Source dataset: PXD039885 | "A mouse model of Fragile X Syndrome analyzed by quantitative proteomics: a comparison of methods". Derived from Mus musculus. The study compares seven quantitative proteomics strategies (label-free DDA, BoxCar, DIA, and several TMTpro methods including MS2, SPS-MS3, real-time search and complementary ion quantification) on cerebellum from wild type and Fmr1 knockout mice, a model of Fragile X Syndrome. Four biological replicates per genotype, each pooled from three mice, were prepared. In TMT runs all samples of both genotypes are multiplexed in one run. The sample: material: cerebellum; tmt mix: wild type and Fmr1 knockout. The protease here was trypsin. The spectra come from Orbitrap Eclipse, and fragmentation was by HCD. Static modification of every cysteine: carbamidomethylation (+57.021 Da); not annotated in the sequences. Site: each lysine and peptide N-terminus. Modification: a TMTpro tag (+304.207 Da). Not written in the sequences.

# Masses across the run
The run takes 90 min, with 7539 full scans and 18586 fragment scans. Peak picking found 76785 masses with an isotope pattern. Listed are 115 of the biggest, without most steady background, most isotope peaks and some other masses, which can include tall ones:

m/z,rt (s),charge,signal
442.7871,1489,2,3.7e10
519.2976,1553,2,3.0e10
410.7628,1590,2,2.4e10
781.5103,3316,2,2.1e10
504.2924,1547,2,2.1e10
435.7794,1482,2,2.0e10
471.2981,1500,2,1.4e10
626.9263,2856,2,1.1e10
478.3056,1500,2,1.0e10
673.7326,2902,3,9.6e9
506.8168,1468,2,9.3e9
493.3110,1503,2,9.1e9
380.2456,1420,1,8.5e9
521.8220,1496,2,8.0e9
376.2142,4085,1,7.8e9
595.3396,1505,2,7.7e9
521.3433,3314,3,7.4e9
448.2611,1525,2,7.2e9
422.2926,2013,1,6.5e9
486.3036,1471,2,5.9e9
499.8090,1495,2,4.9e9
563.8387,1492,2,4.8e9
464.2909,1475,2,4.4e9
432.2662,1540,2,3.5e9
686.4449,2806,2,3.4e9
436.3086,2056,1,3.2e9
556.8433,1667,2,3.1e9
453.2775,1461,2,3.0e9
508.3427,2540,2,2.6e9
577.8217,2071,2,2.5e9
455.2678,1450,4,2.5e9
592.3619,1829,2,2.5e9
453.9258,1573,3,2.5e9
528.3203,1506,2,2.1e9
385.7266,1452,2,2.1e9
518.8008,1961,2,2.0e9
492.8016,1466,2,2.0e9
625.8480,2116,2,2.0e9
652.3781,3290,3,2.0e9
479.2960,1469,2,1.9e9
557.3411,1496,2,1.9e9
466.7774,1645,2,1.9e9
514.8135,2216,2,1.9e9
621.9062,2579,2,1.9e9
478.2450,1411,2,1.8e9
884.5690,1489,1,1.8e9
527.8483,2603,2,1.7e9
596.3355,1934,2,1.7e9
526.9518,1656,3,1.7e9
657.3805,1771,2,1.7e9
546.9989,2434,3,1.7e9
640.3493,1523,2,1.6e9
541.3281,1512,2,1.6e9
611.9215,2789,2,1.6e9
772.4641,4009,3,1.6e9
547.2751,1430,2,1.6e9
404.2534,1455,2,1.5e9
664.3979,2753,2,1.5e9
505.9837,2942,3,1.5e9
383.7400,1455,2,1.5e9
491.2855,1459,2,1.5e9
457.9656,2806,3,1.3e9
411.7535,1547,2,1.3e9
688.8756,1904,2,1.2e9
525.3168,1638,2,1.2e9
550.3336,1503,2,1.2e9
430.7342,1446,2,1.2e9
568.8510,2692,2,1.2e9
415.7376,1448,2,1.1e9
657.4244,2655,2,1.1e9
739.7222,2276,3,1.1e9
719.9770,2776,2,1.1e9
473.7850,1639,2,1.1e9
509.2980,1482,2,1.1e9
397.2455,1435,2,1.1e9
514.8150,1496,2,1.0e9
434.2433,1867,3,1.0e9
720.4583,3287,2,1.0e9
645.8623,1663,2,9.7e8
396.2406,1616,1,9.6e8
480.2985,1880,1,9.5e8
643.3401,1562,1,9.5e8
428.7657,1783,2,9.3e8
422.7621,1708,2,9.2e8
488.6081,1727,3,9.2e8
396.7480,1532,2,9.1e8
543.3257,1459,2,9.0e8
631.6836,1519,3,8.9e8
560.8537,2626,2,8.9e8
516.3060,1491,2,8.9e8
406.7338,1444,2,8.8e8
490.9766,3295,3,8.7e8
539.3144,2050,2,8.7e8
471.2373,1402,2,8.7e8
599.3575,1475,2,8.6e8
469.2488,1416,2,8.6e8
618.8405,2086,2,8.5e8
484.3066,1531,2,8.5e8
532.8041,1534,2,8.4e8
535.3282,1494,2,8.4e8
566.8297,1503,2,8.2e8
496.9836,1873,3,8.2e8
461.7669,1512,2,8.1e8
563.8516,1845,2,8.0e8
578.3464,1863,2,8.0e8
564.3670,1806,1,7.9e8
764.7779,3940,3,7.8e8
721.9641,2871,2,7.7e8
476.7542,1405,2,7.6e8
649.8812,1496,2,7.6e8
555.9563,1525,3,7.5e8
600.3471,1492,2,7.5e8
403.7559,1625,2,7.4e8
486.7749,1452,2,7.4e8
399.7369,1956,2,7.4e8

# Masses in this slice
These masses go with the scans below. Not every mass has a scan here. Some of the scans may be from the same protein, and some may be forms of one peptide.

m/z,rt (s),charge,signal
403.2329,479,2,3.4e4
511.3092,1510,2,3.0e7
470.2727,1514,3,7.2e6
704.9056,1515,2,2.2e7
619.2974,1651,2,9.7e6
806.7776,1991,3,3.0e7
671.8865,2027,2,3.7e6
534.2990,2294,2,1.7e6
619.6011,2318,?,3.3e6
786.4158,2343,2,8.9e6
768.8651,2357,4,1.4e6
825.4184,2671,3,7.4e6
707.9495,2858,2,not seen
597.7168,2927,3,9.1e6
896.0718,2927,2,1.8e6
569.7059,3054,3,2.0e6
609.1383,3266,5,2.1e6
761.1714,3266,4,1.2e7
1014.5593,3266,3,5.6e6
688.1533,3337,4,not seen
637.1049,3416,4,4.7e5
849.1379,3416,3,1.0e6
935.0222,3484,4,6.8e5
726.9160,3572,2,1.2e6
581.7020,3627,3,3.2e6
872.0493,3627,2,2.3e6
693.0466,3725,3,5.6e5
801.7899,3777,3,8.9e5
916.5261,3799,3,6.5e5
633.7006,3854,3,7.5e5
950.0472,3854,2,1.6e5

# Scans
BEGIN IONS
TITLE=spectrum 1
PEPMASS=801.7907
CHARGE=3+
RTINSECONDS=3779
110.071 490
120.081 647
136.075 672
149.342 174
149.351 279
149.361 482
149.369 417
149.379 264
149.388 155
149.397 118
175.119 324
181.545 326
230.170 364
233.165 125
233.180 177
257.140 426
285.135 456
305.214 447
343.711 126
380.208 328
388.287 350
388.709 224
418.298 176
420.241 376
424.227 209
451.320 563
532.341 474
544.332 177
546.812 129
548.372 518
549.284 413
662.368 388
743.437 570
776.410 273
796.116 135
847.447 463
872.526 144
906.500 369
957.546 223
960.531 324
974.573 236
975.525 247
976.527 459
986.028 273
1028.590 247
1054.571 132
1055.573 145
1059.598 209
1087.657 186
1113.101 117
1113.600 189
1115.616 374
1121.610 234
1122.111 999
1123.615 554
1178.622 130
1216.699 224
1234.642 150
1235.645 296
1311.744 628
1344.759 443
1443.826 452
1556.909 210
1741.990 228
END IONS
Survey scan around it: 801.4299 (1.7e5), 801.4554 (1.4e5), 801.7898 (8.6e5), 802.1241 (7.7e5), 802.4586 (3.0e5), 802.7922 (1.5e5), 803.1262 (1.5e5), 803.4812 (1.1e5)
Explained peaks: 451.320 y1, 974.573 y5, 1087.657 y6, 544.332 y6++, 1216.699 y7, 1344.759 y8, 1443.826 y9, 1556.909 y10, 1741.990 y12, 420.241 b1, 549.284 b2, 662.368 b3, 776.410 b4, 847.447 b5, 960.531 b6, 1059.598 b7, 957.546 y5-NH3, 796.116 precursor-NH3+++, 120.081 F immonium, 136.075 Y immonium, 305.214 intact tag
Sequence: DEINALVQELGFYRK
Certainty: 99%
Probably mixed in: LNPGGYFIGTTPNSFELIR [z=3] - 175.119 y1, 532.341 b2, 743.437 b5, 906.500 b6, 975.525 y8, 1234.642 y11

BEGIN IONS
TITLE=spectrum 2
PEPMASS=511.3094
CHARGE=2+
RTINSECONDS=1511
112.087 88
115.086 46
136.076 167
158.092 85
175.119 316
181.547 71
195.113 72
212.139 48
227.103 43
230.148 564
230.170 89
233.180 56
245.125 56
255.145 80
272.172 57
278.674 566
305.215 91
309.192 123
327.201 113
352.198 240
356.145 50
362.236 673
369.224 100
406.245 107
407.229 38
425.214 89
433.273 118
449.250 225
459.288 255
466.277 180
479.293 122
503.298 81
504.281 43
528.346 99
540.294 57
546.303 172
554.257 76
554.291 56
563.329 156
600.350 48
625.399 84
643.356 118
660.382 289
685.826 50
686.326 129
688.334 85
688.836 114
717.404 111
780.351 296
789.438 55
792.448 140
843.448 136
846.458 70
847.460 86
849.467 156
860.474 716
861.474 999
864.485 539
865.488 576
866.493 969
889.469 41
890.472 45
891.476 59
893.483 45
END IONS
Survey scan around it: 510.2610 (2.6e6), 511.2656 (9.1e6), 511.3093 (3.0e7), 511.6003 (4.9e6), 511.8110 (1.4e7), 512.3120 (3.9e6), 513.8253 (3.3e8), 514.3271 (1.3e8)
Explained peaks: 175.119 y1, 272.172 y2, 369.224 y3, 466.277 y4, 563.329 y5, 660.382 y6, 362.236 b1, 459.288 b2, 158.092 y1-NH3, 255.145 y2-NH3, 352.198 y3-NH3, 449.250 y4-NH3, 546.303 y5-NH3, 643.356 y6-NH3, 528.346 a3, 112.087 R-NH3 immonium, 305.215 intact tag
Sequence: GPPPPPR
Certainty: 99%

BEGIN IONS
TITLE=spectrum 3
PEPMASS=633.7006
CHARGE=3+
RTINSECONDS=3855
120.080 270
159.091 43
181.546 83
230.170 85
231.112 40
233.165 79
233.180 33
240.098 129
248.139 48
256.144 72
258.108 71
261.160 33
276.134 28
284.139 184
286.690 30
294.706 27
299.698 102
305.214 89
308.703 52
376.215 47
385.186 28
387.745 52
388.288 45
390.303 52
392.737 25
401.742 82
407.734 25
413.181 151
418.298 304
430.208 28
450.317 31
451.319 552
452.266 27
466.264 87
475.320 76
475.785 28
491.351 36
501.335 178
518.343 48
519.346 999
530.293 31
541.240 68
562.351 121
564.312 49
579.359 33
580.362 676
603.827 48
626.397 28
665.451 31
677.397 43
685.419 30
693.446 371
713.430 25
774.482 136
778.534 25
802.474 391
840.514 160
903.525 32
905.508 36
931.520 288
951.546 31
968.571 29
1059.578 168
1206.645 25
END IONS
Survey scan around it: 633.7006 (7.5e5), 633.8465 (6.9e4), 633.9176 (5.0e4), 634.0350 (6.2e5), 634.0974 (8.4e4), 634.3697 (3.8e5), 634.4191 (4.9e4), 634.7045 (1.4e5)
Explained peaks: 451.319 y1, 580.362 y2, 693.446 y3, 840.514 y4, 968.571 y5, 418.298 b1, 519.346 b2, 802.474 b4, 931.520 b5, 1059.578 b6, 1206.645 b7, 562.351 y2-H2O, 951.546 y5-NH3, 475.785 y5-H2O++, 501.335 b2-H2O, 390.303 a1, 491.351 a2, 774.482 a4, 903.525 a5, 233.165 internal-FL-CO, 240.098 internal-EQ-H2O, 248.139 internal-QF-CO, 256.144 internal-PW-CO, 258.108 internal-EQ, 261.160 internal-FL, 276.134 internal-QF, 284.139 internal-PW, 385.186 internal-TPW, 413.181 internal-PWE, 541.240 internal-PWEQ, 120.080 F immonium, 159.091 W immonium, 305.214 intact tag
Sequence: LTPWEQFLEK
Certainty: 99%

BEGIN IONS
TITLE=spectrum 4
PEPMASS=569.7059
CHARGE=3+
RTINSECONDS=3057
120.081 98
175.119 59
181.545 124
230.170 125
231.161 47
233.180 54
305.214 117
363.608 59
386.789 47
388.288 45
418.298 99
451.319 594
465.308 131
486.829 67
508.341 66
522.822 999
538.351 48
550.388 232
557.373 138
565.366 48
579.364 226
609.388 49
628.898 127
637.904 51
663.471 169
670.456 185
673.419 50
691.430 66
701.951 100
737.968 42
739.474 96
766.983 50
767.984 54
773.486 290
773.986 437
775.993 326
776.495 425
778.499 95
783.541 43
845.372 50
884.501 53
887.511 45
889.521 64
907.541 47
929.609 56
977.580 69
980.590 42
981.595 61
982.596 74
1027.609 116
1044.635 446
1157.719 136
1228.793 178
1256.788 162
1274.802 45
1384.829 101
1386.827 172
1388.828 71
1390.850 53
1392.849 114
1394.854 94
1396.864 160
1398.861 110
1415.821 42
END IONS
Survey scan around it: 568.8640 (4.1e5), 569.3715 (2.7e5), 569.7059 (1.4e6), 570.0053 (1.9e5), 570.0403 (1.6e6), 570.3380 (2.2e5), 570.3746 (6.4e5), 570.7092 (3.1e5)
Explained peaks: 451.319 y1, 550.388 y2, 663.471 y3, 778.499 y4, 907.541 y5, 231.161 b1++, 929.609 b5, 465.308 b5++, 1044.635 b6, 522.822 b6++, 1157.719 b7, 579.364 b7++, 1256.788 b8, 628.898 b8++, 1228.793 y8-H2O, 557.373 b2-NH3, 670.456 b3-NH3, 783.541 b4-NH3, 1027.609 b6-NH3, 305.214 intact tag
Sequence: RLLLEDLVK
Certainty: 99%

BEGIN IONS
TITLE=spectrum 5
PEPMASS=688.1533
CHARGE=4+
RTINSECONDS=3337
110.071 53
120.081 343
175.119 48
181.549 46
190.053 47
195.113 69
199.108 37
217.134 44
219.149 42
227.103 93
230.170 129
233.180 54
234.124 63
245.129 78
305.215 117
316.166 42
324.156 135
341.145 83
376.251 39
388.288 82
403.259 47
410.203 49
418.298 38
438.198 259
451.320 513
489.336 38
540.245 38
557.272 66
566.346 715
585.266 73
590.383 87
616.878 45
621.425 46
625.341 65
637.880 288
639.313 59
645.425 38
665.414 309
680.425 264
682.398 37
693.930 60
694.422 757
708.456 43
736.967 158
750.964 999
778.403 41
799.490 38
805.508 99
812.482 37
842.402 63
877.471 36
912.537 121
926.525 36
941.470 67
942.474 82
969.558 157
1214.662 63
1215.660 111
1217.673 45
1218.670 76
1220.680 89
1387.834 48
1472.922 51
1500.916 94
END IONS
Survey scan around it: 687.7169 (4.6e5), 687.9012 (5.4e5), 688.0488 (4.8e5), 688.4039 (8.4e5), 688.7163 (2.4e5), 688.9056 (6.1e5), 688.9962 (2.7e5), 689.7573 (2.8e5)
Explained peaks: 451.320 y1, 566.346 y2, 665.414 y3, 812.482 y4, 926.525 y5, 625.341 y8++, 637.880 b9++, 1387.834 b10, 694.422 b10++, 1500.916 b11, 750.964 b11++, 799.490 b12++, 912.537 b14++, 969.558 b15++, 1472.922 a11, 195.113 internal-PP, 199.108 internal-PE-CO, 227.103 internal-PE, 324.156 internal-PPE, 341.145 internal-PEN, 438.198 internal-PPEN, 585.266 internal-PPENF, 120.081 F immonium, 305.215 intact tag
Sequence: TFINRPALGILPPENFVDK
Certainty: 99%

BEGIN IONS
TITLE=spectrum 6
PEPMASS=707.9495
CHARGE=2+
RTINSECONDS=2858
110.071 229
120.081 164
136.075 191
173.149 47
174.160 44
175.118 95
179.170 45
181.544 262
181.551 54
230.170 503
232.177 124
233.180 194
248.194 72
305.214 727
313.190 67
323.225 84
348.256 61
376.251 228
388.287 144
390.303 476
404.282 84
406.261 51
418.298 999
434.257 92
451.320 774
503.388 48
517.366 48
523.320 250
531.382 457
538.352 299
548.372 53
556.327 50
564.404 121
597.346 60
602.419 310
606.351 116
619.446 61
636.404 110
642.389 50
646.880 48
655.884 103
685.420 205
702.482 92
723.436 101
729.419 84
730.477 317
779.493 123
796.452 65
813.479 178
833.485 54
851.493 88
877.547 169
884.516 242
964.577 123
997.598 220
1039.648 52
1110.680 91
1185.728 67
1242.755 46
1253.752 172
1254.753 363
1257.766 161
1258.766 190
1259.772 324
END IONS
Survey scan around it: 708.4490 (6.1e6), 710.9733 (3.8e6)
Explained peaks: 451.320 y1, 538.352 y2, 685.420 y3, 813.479 y4, 884.516 y5, 997.598 y6, 418.298 b1, 531.382 b2, 602.419 b3, 730.477 b4, 877.547 b5, 964.577 b6, 796.452 y4-NH3, 390.303 a1, 503.388 a2, 702.482 a4, 120.081 F immonium, 305.214 intact tag
Sequence: IIAQFSK
Certainty: 99%

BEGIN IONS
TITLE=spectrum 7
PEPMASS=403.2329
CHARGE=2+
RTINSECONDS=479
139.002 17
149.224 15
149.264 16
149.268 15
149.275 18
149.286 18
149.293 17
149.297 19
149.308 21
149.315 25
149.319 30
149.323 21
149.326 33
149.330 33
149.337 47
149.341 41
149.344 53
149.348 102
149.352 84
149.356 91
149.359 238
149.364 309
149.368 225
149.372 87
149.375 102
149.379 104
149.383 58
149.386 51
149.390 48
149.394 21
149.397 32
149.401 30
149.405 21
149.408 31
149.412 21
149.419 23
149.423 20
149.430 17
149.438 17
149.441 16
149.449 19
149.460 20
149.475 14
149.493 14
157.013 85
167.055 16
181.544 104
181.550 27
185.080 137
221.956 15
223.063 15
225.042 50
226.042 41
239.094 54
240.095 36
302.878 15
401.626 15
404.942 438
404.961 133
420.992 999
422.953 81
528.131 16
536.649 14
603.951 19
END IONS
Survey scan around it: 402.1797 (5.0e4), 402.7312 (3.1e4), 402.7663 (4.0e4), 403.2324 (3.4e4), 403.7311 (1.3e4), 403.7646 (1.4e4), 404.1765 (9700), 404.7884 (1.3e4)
Explained peaks: none
Sequence: not identified

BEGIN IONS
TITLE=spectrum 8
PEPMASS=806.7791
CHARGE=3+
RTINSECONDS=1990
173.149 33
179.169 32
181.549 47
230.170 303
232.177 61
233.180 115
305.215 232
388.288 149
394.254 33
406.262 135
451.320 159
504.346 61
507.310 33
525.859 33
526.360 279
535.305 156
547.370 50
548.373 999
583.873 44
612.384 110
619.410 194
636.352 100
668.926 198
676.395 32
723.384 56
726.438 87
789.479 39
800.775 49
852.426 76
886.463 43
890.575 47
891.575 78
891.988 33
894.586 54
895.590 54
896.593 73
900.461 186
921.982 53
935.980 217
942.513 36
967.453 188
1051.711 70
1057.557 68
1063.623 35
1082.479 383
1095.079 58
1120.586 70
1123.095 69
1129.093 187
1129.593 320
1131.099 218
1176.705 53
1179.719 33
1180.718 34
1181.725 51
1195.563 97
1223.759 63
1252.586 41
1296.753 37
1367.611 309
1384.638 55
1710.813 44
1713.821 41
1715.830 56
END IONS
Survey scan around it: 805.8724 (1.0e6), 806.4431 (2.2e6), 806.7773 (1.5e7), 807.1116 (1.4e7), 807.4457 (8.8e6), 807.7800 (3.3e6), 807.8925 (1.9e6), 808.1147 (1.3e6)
Explained peaks: 451.320 y1, 548.373 y2, 619.410 y3, 1051.711 y4, 526.360 y4++, 583.873 y5++, 1223.759 y6, 612.384 y6++, 668.926 y7++, 726.438 y8++, 891.988 y11++, 942.513 y12++, 406.262 b1, 535.305 b2, 636.352 b3, 723.384 b4, 852.426 b5, 967.453 b6, 1082.479 b7, 1195.563 b8, 1252.586 b9, 1367.611 b10, 900.461 b11++, 935.980 b12++, 507.310 a2, 800.775 precursor-H2O+++, 504.346 internal-KA, 676.395 internal-GDKA, 305.215 intact tag
Sequence: TETSEDDLGDKAPK
Certainty: 99%

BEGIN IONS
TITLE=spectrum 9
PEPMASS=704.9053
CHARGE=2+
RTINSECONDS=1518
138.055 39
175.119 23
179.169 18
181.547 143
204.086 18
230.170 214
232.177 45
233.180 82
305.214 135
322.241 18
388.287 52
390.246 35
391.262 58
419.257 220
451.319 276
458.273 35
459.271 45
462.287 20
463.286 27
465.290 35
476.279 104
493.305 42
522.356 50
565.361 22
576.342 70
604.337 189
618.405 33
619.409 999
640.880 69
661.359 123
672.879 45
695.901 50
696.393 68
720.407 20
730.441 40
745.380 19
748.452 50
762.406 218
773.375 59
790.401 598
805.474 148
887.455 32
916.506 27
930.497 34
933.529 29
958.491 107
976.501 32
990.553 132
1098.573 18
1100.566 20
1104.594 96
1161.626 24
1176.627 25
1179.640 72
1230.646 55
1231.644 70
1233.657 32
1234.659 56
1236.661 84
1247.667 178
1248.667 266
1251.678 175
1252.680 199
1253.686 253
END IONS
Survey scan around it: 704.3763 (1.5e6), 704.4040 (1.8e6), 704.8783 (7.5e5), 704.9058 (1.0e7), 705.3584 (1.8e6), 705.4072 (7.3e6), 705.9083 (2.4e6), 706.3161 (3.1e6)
Explained peaks: 451.319 y1, 522.356 y2, 619.409 y3, 748.452 y4, 805.474 y5, 933.529 y6, 990.553 y7, 419.257 b1, 476.279 b2, 604.337 b3, 661.359 b4, 790.401 b5, 887.455 b6, 958.491 b7, 730.441 y4-H2O, 916.506 y6-NH3, 458.273 b2-H2O, 773.375 b5-NH3, 391.262 a1, 576.342 a3, 762.406 a5, 930.497 a7, 695.901 precursor-H2O++, 696.393 precursor-NH3++, 305.214 intact tag
Sequence: NGQGEPAK
Certainty: 99%

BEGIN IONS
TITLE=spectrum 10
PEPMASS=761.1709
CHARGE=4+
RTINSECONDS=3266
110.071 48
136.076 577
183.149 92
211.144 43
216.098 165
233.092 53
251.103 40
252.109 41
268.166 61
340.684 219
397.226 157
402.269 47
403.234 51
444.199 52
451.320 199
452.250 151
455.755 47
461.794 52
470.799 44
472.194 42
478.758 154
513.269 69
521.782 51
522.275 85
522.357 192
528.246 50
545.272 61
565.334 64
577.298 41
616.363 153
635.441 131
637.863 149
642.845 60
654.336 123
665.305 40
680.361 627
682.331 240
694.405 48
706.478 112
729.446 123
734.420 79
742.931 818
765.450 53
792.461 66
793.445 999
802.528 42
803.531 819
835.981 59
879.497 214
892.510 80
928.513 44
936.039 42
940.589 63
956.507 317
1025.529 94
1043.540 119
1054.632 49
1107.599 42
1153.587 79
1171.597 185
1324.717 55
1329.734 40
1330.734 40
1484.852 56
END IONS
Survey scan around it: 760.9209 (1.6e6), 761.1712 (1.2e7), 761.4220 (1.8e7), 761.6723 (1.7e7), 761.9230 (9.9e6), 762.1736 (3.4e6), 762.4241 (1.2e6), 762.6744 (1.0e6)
Explained peaks: 451.320 y1, 522.357 y2, 635.441 y3, 706.478 y4, 803.531 y5, 402.269 y5++, 940.589 y6, 470.799 y6++, 1054.632 y7, 637.863 y9++, 694.405 y10++, 1484.852 y11, 742.931 y11++, 792.461 y12++, 835.981 y13++, 879.497 y14++, 936.039 y15++, 452.250 b1, 565.334 b2, 680.361 b3, 793.445 b4, 956.507 b5, 1043.540 b6, 1171.597 b7, 734.420 y11-NH3++, 616.363 b3-CH4SO, 729.446 b4-CH4SO, 892.510 b5-CH4SO, 1025.529 b6-H2O, 1107.599 b7-CH4SO, 1153.587 b7-H2O, 765.450 a4, 928.513 a5, 183.149 internal-PI-CO, 211.144 internal-PI, 216.098 internal-SQ, 233.092 internal-YS-H2O, 251.103 internal-YS, 252.109 internal-NH, 268.166 internal-PIG, 472.194 internal-GYNH, 545.272 internal-PIGYN, 682.331 internal-PIGYNH, 110.071 H immonium, 136.076 Y immonium
Sequence: M[Oxidation]LDLYSQISSVPIGYNHPALAK
Certainty: 99%

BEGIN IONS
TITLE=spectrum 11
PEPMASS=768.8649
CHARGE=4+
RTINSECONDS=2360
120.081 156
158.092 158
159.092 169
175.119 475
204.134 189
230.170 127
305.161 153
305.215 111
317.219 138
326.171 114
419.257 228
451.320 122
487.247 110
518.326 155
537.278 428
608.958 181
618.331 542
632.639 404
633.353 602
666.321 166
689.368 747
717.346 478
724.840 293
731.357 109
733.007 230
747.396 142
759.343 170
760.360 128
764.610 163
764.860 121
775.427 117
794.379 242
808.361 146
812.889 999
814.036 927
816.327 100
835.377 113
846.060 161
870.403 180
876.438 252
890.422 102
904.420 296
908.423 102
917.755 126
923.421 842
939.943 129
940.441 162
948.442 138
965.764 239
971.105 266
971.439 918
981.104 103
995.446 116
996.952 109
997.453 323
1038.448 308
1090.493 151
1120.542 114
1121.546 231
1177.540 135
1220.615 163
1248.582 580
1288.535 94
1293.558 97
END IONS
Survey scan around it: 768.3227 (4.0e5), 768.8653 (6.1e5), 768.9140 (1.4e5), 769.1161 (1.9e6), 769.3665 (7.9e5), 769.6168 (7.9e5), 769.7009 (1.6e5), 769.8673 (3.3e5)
Explained peaks: 175.119 y1, 537.278 y4, 666.321 y5, 794.379 y6, 923.421 y7, 1038.448 y8, 1248.582 y10, 731.357 y12++, 812.889 y13++, 870.403 y14++, 632.639 y15+++, 733.007 y17+++, 814.036 y19+++, 419.257 b1, 518.326 b2, 633.353 b3, 747.396 b4, 876.438 b5, 1177.540 b7, 724.840 b9++, 608.958 b12+++, 717.346 b15+++, 760.360 b16+++, 846.060 b18+++, 917.755 b20+++, 158.092 y1-NH3, 305.161 y2-NH3, 939.943 y15-NH3++, 997.453 y16-NH3++, 1090.493 y17-NH3++, 904.420 b12-NH3++, 764.610 precursor-NH3++++, 326.171 internal-PLD, 120.081 F immonium, 159.092 W immonium, 305.215 intact tag, 764.860 precursor-NH3++++ isotope, 940.441 y15-NH3++ isotope
Sequence: NVDNEWDRDYGRPLDEQESQFR
Certainty: 99%

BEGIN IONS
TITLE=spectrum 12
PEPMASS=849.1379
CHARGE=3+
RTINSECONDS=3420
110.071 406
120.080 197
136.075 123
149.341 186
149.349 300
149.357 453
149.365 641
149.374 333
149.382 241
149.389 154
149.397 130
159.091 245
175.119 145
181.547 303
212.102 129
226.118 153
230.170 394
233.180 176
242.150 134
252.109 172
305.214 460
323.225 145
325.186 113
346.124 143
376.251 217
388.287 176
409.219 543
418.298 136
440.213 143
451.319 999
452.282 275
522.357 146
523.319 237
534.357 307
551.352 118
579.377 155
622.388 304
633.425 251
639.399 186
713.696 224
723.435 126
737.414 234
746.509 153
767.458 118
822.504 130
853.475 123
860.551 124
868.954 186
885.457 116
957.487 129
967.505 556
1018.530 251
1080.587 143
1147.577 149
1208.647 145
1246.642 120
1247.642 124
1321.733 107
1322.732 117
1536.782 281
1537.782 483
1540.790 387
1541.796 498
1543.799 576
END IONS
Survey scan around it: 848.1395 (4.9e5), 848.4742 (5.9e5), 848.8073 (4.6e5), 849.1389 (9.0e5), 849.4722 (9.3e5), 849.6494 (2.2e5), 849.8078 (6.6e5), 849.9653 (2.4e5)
Explained peaks: 451.319 y1, 376.251 b1, 523.319 b2, 622.388 b3, 723.435 b4, 967.505 b6, 1080.587 b7, 1208.647 b8, 1321.733 b9, 534.357 y2-CH4SO, 633.425 y3-CH4SO, 746.509 y4-CH4SO, 860.551 y5-CH4SO, 346.124 internal-TED, 110.071 H immonium, 120.080 F immonium, 136.075 Y immonium, 305.214 intact tag, 1322.732 b9 isotope
Sequence: AFVTEDIQLYHNLVM[Oxidation]K
Certainty: 99%

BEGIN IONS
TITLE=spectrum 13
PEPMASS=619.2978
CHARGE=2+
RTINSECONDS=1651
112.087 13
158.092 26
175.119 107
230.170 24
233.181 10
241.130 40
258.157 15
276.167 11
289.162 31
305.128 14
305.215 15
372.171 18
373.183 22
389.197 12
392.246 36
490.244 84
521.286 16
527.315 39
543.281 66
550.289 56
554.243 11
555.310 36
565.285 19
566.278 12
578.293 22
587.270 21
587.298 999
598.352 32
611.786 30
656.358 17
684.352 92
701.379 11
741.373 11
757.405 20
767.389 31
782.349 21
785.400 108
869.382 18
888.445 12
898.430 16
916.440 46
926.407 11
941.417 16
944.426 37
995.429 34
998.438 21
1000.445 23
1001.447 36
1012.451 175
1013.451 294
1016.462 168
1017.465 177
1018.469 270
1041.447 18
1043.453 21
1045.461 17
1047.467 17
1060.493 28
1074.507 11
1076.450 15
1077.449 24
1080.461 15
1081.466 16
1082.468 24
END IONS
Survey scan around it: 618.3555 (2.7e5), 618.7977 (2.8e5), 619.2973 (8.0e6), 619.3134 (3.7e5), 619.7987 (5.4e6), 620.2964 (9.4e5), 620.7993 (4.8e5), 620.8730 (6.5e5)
Explained peaks: 175.119 y1, 554.243 y4, 392.246 b1, 555.310 b2, 684.352 b3, 785.400 b4, 916.440 b5, 158.092 y1-NH3, 258.157 y2-CH4SO, 305.128 y2-NH3, 389.197 y3-CH4SO, 490.244 y4-CH4SO, 782.349 y6-CH4SO, 767.389 b4-H2O, 898.430 b5-H2O, 1045.461 b6-H2O, 527.315 a2, 656.358 a3, 757.405 a4, 888.445 a5, 587.298 precursor-CH4SO++, 112.087 R-NH3 immonium, 305.215 intact tag
Sequence: SYETMM[Oxidation]R
Certainty: 99%

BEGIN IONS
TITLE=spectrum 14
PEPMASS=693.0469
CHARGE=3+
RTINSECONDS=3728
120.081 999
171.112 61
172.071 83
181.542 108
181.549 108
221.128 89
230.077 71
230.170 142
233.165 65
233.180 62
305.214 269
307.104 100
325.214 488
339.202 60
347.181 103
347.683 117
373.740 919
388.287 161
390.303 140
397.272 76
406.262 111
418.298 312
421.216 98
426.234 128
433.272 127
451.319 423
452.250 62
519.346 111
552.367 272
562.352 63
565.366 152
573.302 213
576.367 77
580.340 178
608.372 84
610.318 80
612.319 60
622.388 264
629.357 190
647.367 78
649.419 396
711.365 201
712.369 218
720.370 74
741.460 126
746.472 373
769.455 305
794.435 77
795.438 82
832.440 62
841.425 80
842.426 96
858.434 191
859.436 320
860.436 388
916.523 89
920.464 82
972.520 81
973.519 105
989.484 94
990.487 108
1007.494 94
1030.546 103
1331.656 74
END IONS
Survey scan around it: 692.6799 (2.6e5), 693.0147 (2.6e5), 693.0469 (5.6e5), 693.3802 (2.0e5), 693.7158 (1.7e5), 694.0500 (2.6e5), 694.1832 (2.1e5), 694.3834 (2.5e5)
Explained peaks: 451.319 y1, 552.367 y2, 649.419 y3, 325.214 y3++, 746.472 y4, 373.740 y4++, 418.298 b1, 565.366 b2, 622.388 b3, 769.455 b4, 916.523 b5, 1331.656 b9, 390.303 a1, 741.460 a4, 230.077 internal-ND, 120.081 F immonium, 305.214 intact tag
Sequence: IFGFFNDGEPPTK
Certainty: 99%

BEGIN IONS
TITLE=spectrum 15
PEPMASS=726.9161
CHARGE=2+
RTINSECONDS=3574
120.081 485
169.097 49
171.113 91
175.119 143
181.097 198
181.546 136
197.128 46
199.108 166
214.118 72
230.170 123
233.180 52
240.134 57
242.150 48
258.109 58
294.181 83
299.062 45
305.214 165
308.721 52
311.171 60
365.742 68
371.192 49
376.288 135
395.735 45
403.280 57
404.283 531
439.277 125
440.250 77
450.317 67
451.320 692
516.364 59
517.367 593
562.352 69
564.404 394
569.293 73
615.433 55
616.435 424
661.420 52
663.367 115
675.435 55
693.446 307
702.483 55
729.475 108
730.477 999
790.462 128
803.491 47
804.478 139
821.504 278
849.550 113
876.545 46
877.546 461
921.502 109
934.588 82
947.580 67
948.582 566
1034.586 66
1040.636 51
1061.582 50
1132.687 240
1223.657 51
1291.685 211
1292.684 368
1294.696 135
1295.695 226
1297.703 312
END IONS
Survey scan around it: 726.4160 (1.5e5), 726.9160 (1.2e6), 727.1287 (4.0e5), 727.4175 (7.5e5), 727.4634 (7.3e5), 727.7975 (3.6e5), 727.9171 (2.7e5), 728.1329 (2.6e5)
Explained peaks: 175.119 y1, 663.367 y5, 1061.582 y9, 562.352 b3, 661.420 b4, 790.462 b5, 921.502 b6, 1034.586 b7, 305.214 intact tag
Sequence: SAVVEMLIMR
Certainty: 90%

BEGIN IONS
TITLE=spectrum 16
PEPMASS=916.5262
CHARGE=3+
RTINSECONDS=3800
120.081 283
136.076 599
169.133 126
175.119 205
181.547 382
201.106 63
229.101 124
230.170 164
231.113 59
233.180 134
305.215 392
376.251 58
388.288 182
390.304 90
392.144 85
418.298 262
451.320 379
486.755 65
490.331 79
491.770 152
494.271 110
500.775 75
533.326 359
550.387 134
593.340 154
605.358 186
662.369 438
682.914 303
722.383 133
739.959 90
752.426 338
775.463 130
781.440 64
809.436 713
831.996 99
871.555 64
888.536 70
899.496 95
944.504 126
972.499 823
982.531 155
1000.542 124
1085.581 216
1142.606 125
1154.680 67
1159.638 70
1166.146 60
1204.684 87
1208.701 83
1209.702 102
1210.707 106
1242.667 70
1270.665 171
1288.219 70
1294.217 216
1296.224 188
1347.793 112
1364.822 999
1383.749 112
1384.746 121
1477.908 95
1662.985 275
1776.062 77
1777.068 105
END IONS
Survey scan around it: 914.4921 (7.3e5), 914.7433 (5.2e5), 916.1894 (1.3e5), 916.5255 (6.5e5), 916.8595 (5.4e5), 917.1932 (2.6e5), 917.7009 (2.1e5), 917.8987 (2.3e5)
Explained peaks: 175.119 y1, 494.271 y4, 593.340 y5, 722.383 y6, 1154.680 y7, 1364.822 y9, 682.914 y9++, 1477.908 y10, 1662.985 y12, 831.996 y12++, 1776.062 y13, 888.536 y13++, 418.298 b1, 533.326 b2, 662.369 b3, 809.436 b4, 972.499 b5, 1085.581 b6, 1142.606 b7, 1270.665 b8, 1383.749 b9, 1347.793 y9-NH3, 390.304 a1, 781.440 a4, 944.504 a5, 1242.667 a8, 392.144 internal-DEF, 871.555 internal-PLKEV, 120.081 F immonium, 136.076 Y immonium, 305.215 intact tag, 1384.746 b9 isotope, 1777.068 y13 isotope
Sequence: LDEFYIGQIPLKEVTFAR
Certainty: 99%

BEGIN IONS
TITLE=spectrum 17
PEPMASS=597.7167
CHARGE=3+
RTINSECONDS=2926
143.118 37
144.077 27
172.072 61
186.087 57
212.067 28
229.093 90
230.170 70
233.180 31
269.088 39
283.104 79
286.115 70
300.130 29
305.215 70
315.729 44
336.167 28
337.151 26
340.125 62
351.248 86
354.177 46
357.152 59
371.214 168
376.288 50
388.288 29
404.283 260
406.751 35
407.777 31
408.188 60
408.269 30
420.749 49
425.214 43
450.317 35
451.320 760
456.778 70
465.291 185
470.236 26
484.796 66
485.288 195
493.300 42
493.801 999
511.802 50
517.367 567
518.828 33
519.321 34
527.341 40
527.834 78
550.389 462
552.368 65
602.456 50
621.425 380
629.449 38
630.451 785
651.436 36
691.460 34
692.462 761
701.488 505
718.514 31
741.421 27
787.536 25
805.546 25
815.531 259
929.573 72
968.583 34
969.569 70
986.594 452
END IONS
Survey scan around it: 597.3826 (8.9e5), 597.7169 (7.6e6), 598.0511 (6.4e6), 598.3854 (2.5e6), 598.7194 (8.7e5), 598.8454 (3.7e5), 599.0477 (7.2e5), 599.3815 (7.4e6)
Explained peaks: 451.320 y1, 550.389 y2, 621.425 y3, 692.462 y4, 805.546 y5, 404.283 b1, 517.367 b2, 630.451 b3, 701.488 b4, 815.531 b5, 929.573 b6, 986.594 b7, 968.583 b7-H2O, 969.569 b7-NH3, 376.288 a1, 602.456 a3, 787.536 a5, 144.077 internal-NG-CO, 172.072 internal-NG, 186.087 internal-AN, 229.093 internal-NN, 286.115 internal-NNG, 300.130 internal-ANN, 357.152 internal-ANNG, 305.215 intact tag
Sequence: VLIANNGIAAVK
Certainty: 99%

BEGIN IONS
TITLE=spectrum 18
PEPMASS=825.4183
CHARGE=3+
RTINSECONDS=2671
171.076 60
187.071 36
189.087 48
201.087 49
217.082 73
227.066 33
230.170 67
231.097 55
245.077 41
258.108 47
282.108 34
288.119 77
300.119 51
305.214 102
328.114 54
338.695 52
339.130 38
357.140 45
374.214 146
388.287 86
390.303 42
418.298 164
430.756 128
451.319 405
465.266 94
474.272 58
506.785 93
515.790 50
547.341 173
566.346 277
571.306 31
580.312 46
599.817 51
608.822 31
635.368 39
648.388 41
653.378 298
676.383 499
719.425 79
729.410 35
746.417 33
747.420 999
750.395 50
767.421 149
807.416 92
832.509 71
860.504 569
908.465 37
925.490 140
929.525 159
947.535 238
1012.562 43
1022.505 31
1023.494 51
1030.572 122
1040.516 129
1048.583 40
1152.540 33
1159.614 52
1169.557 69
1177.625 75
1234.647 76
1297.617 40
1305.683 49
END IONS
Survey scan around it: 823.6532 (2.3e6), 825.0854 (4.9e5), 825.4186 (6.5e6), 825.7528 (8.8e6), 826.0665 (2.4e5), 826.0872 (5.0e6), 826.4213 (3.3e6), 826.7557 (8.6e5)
Explained peaks: 451.319 y1, 566.346 y2, 653.378 y3, 767.421 y4, 925.490 y6, 1040.516 y7, 1169.557 y8, 1297.617 y10, 418.298 b1, 547.341 b2, 676.383 b3, 747.420 b4, 860.504 b5, 947.535 b6, 1048.583 b7, 1177.625 b8, 1234.647 b9, 1305.683 b10, 635.368 y3-H2O, 750.395 y4-NH3, 807.416 y5-NH3, 908.465 y6-NH3, 1022.505 y7-H2O, 1023.494 y7-NH3, 1152.540 y8-NH3, 729.410 b4-H2O, 929.525 b6-H2O, 1030.572 b7-H2O, 1159.614 b8-H2O, 390.303 a1, 648.388 a3, 719.425 a4, 832.509 a5, 171.076 internal-ST-H2O, 187.071 internal-EG, 189.087 internal-ST, 201.087 internal-EA, 217.082 internal-DT, 227.066 internal-ED-H2O, 231.097 internal-TE, 245.077 internal-ED, 258.108 internal-EGA, 288.119 internal-TEG, 305.214 intact tag
Sequence: LEEALSTEGAEDTGNSDK
Certainty: 99%

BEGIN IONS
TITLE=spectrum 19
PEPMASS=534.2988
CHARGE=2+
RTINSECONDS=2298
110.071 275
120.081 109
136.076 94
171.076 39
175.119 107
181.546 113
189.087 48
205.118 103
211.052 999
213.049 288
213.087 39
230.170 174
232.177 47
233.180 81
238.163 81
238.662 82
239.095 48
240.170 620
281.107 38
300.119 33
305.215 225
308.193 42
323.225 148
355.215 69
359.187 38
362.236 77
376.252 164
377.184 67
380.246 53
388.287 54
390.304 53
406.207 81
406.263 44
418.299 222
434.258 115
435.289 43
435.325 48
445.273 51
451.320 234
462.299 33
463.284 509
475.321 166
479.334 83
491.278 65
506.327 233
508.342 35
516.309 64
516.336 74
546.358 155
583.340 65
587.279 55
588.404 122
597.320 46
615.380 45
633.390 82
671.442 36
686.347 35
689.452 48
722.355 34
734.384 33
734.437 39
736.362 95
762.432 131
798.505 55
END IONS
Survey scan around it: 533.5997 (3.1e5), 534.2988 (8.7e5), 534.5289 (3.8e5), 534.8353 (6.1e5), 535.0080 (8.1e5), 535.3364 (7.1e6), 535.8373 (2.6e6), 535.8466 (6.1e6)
Explained peaks: 205.118 y2, 418.299 b1, 546.358 b2, 633.390 b3, 762.432 b4, 615.380 b3-H2O, 390.304 a1, 734.437 a4, 305.215 intact tag
Sequence: LQSETSV
Certainty: 90%

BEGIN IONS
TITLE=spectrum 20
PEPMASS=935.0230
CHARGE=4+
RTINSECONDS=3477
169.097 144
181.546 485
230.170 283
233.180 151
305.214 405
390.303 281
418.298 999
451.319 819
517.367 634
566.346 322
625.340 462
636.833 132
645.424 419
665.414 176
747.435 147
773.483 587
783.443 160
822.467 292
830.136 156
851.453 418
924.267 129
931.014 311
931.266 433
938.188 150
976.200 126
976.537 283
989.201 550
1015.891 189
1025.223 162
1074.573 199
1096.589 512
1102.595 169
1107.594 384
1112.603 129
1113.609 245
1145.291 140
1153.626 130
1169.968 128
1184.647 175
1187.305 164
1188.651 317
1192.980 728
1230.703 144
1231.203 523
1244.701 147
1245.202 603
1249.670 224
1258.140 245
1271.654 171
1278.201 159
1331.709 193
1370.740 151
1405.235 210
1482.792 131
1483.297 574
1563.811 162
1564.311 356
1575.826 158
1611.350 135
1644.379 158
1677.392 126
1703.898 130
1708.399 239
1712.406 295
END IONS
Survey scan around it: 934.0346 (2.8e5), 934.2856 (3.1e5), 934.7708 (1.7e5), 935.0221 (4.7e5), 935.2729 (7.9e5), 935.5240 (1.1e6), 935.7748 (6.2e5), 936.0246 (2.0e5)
Explained peaks: none
Sequence: no peptide assigned

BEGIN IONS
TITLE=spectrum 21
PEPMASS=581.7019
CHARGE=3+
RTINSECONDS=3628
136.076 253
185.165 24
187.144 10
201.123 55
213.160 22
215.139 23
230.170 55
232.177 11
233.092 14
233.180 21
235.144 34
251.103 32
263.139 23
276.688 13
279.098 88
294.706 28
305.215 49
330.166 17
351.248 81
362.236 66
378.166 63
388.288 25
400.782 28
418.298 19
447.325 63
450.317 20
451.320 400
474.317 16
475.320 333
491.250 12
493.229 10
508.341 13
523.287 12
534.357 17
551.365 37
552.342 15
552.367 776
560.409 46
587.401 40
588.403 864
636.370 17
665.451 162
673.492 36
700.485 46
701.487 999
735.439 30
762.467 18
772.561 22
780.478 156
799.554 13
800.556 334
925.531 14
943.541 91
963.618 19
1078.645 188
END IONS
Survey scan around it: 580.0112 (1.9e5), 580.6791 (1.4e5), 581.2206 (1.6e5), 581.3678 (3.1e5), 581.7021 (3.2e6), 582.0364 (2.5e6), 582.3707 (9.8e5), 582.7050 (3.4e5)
Explained peaks: 451.320 y1, 552.367 y2, 276.688 y2++, 665.451 y3, 780.478 y4, 943.541 y5, 362.236 b1, 475.320 b2, 588.403 b3, 701.487 b4, 800.556 b5, 963.618 b6, 1078.645 b7, 534.357 y2-H2O, 762.467 y4-H2O, 925.531 y5-H2O, 447.325 a2, 560.409 a3, 673.492 a4, 772.561 a5, 185.165 internal-LV-CO, 187.144 internal-IT-CO, 213.160 internal-LV, 215.139 internal-IT, 235.144 internal-VY-CO, 251.103 internal-YD-CO, 263.139 internal-VY, 279.098 internal-YD, 330.166 internal-DIT, 378.166 internal-VYD, 491.250 internal-LVYD, 493.229 internal-YDIT, 136.076 Y immonium, 305.215 intact tag
Sequence: GIILVYDITK
Certainty: 99%

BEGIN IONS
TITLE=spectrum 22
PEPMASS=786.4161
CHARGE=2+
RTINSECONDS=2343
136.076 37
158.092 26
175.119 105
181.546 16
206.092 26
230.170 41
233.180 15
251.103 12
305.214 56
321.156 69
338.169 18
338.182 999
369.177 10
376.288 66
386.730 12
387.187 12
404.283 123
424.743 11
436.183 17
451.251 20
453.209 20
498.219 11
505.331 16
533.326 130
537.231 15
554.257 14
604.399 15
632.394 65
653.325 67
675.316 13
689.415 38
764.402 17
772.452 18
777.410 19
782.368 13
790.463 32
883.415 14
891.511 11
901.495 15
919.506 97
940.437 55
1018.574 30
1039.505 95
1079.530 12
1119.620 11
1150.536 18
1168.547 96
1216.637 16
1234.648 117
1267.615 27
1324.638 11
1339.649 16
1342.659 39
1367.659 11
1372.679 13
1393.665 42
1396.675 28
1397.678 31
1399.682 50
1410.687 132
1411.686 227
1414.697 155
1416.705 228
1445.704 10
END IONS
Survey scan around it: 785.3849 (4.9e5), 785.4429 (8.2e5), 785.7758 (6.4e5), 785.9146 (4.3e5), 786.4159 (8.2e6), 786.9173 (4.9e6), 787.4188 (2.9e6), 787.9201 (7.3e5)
Explained peaks: 175.119 y1, 338.182 y2, 453.209 y3, 554.257 y4, 653.325 y5, 782.368 y6, 883.415 y7, 940.437 y8, 1039.505 y9, 1168.547 y10, 404.283 b1, 533.326 b2, 632.394 b3, 689.415 b4, 790.463 b5, 919.506 b6, 1018.574 b7, 1119.620 b8, 1234.648 b9, 158.092 y1-NH3, 321.156 y2-NH3, 436.183 y3-NH3, 537.231 y4-NH3, 1150.536 y10-H2O, 772.452 b5-H2O, 901.495 b6-H2O, 1216.637 b9-H2O, 376.288 a1, 505.331 a2, 604.399 a3, 891.511 a6, 777.410 precursor-H2O++, 387.187 internal-EVGT, 136.076 Y immonium, 305.214 intact tag
Sequence: VEVGTEVTDYR
Certainty: 99%

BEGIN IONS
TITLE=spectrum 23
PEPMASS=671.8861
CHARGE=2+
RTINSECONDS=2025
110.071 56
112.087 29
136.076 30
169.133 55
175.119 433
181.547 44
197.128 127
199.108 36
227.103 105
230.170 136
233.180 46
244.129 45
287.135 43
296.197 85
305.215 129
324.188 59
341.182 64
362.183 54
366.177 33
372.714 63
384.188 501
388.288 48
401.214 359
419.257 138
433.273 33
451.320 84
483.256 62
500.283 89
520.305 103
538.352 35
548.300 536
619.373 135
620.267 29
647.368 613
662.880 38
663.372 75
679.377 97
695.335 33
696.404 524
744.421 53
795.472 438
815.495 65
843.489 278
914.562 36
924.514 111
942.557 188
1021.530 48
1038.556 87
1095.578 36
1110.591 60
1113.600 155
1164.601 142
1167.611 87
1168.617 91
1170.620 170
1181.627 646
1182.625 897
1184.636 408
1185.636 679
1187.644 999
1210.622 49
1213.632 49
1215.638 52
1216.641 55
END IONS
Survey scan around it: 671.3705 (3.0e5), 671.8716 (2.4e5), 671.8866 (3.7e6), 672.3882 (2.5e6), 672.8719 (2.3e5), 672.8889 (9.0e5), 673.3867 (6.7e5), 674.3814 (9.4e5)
Explained peaks: 175.119 y1, 401.214 y3, 500.283 y4, 696.404 y6, 795.472 y7, 924.514 y8, 419.257 b1, 548.300 b2, 647.368 b3, 744.421 b4, 843.489 b5, 942.557 b6, 287.135 y2-NH3, 384.188 y3-NH3, 483.256 y4-NH3, 679.377 y6-NH3, 520.305 a2, 619.373 a3, 815.495 a5, 914.562 a6, 662.880 precursor-H2O++, 663.372 precursor-NH3++, 169.133 internal-VP-CO, 197.128 internal-VP, 199.108 internal-PE-CO, 227.103 internal-PE, 296.197 internal-VPV, 112.087 R-NH3 immonium, 305.215 intact tag
Sequence: NEVPVVPER
Certainty: 99%

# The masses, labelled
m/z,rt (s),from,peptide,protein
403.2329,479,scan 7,not assigned,-
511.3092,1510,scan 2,GPPPPPR,Tcerg1 (or a close relative)
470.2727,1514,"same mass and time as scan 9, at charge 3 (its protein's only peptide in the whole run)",NGQGEPAK,Pin1 (rests on one peptide)
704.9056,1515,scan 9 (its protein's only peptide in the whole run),NGQGEPAK,Pin1 (rests on one peptide)
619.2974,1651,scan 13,SYETMM[Oxidation]R,Reep2
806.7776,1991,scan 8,TETSEDDLGDKAPK,Reep2
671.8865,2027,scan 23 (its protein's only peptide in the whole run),NEVPVVPER,A2m (rests on one peptide)
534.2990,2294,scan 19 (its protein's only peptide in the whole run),LQSETSV,Vipr2 (or a close relative) (rests on one peptide)
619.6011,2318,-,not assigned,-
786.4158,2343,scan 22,VEVGTEVTDYR,Acaca
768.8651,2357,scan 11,NVDNEWDRDYGRPLDEQESQFR,Ylpm1
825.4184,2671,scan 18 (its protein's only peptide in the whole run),LEEALSTEGAEDTGNSDK,Ppm1g (rests on one peptide)
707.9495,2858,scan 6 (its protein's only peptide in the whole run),IIAQFSK,Nhsl2 (rests on one peptide)
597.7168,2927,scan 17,VLIANNGIAAVK,Acaca (or a close relative)
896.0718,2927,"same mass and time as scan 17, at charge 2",VLIANNGIAAVK,Acaca (or a close relative)
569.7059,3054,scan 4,RLLLEDLVK,Acaca
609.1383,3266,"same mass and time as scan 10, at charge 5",M[Oxidation]LDLYSQISSVPIGYNHPALAK,Abat
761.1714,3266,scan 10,M[Oxidation]LDLYSQISSVPIGYNHPALAK,Abat
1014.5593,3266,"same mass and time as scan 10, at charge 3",M[Oxidation]LDLYSQISSVPIGYNHPALAK,Abat
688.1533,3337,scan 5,TFINRPALGILPPENFVDK,Abat
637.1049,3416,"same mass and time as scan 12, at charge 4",AFVTEDIQLYHNLVM[Oxidation]K,Selenom
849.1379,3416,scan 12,AFVTEDIQLYHNLVM[Oxidation]K,Selenom
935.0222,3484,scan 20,not assigned,-
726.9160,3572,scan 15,SAVVEMLIMR,Ilk
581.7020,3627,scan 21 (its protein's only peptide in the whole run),GIILVYDITK,Rab12 (rests on one peptide)
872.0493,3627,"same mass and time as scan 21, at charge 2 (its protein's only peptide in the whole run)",GIILVYDITK,Rab12 (rests on one peptide)
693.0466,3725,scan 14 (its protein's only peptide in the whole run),IFGFFNDGEPPTK,Fam118b (rests on one peptide)
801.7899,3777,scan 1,DEINALVQELGFYRK,Selenom
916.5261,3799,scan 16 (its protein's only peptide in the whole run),LDEFYIGQIPLKEVTFAR,Setd1a (rests on one peptide)
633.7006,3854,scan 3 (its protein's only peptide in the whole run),LTPWEQFLEK,Esf1 (rests on one peptide)
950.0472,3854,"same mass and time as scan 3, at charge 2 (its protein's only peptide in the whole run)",LTPWEQFLEK,Esf1 (rests on one peptide)

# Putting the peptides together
- Scans 1 and 12: 2 peptides of Selenoprotein M (Selenom, Q8VHC3). These scans cover residues 58-73 and 103-117 of its 145 residues.
- Scans 4, 17 and 22: 3 peptides of Acetyl-CoA carboxylase 1 (Acaca, Q5SWU9). These scans cover residues 120-131, 1409-1419 and 2220-2228 of its 2345 residues. 1 of the peptides could also come from a close relative.
- Scans 5 and 10: 2 peptides of 4-aminobutyrate aminotransferase, mitochondrial (Abat, P61922). These scans cover residues 93-114 and 124-142 of its 500 residues.
- Scans 8 and 13: 2 peptides of Receptor expression-enhancing protein 2 (Reep2, Q8VCD6). These scans cover residues 114-120 and 207-220 of its 254 residues.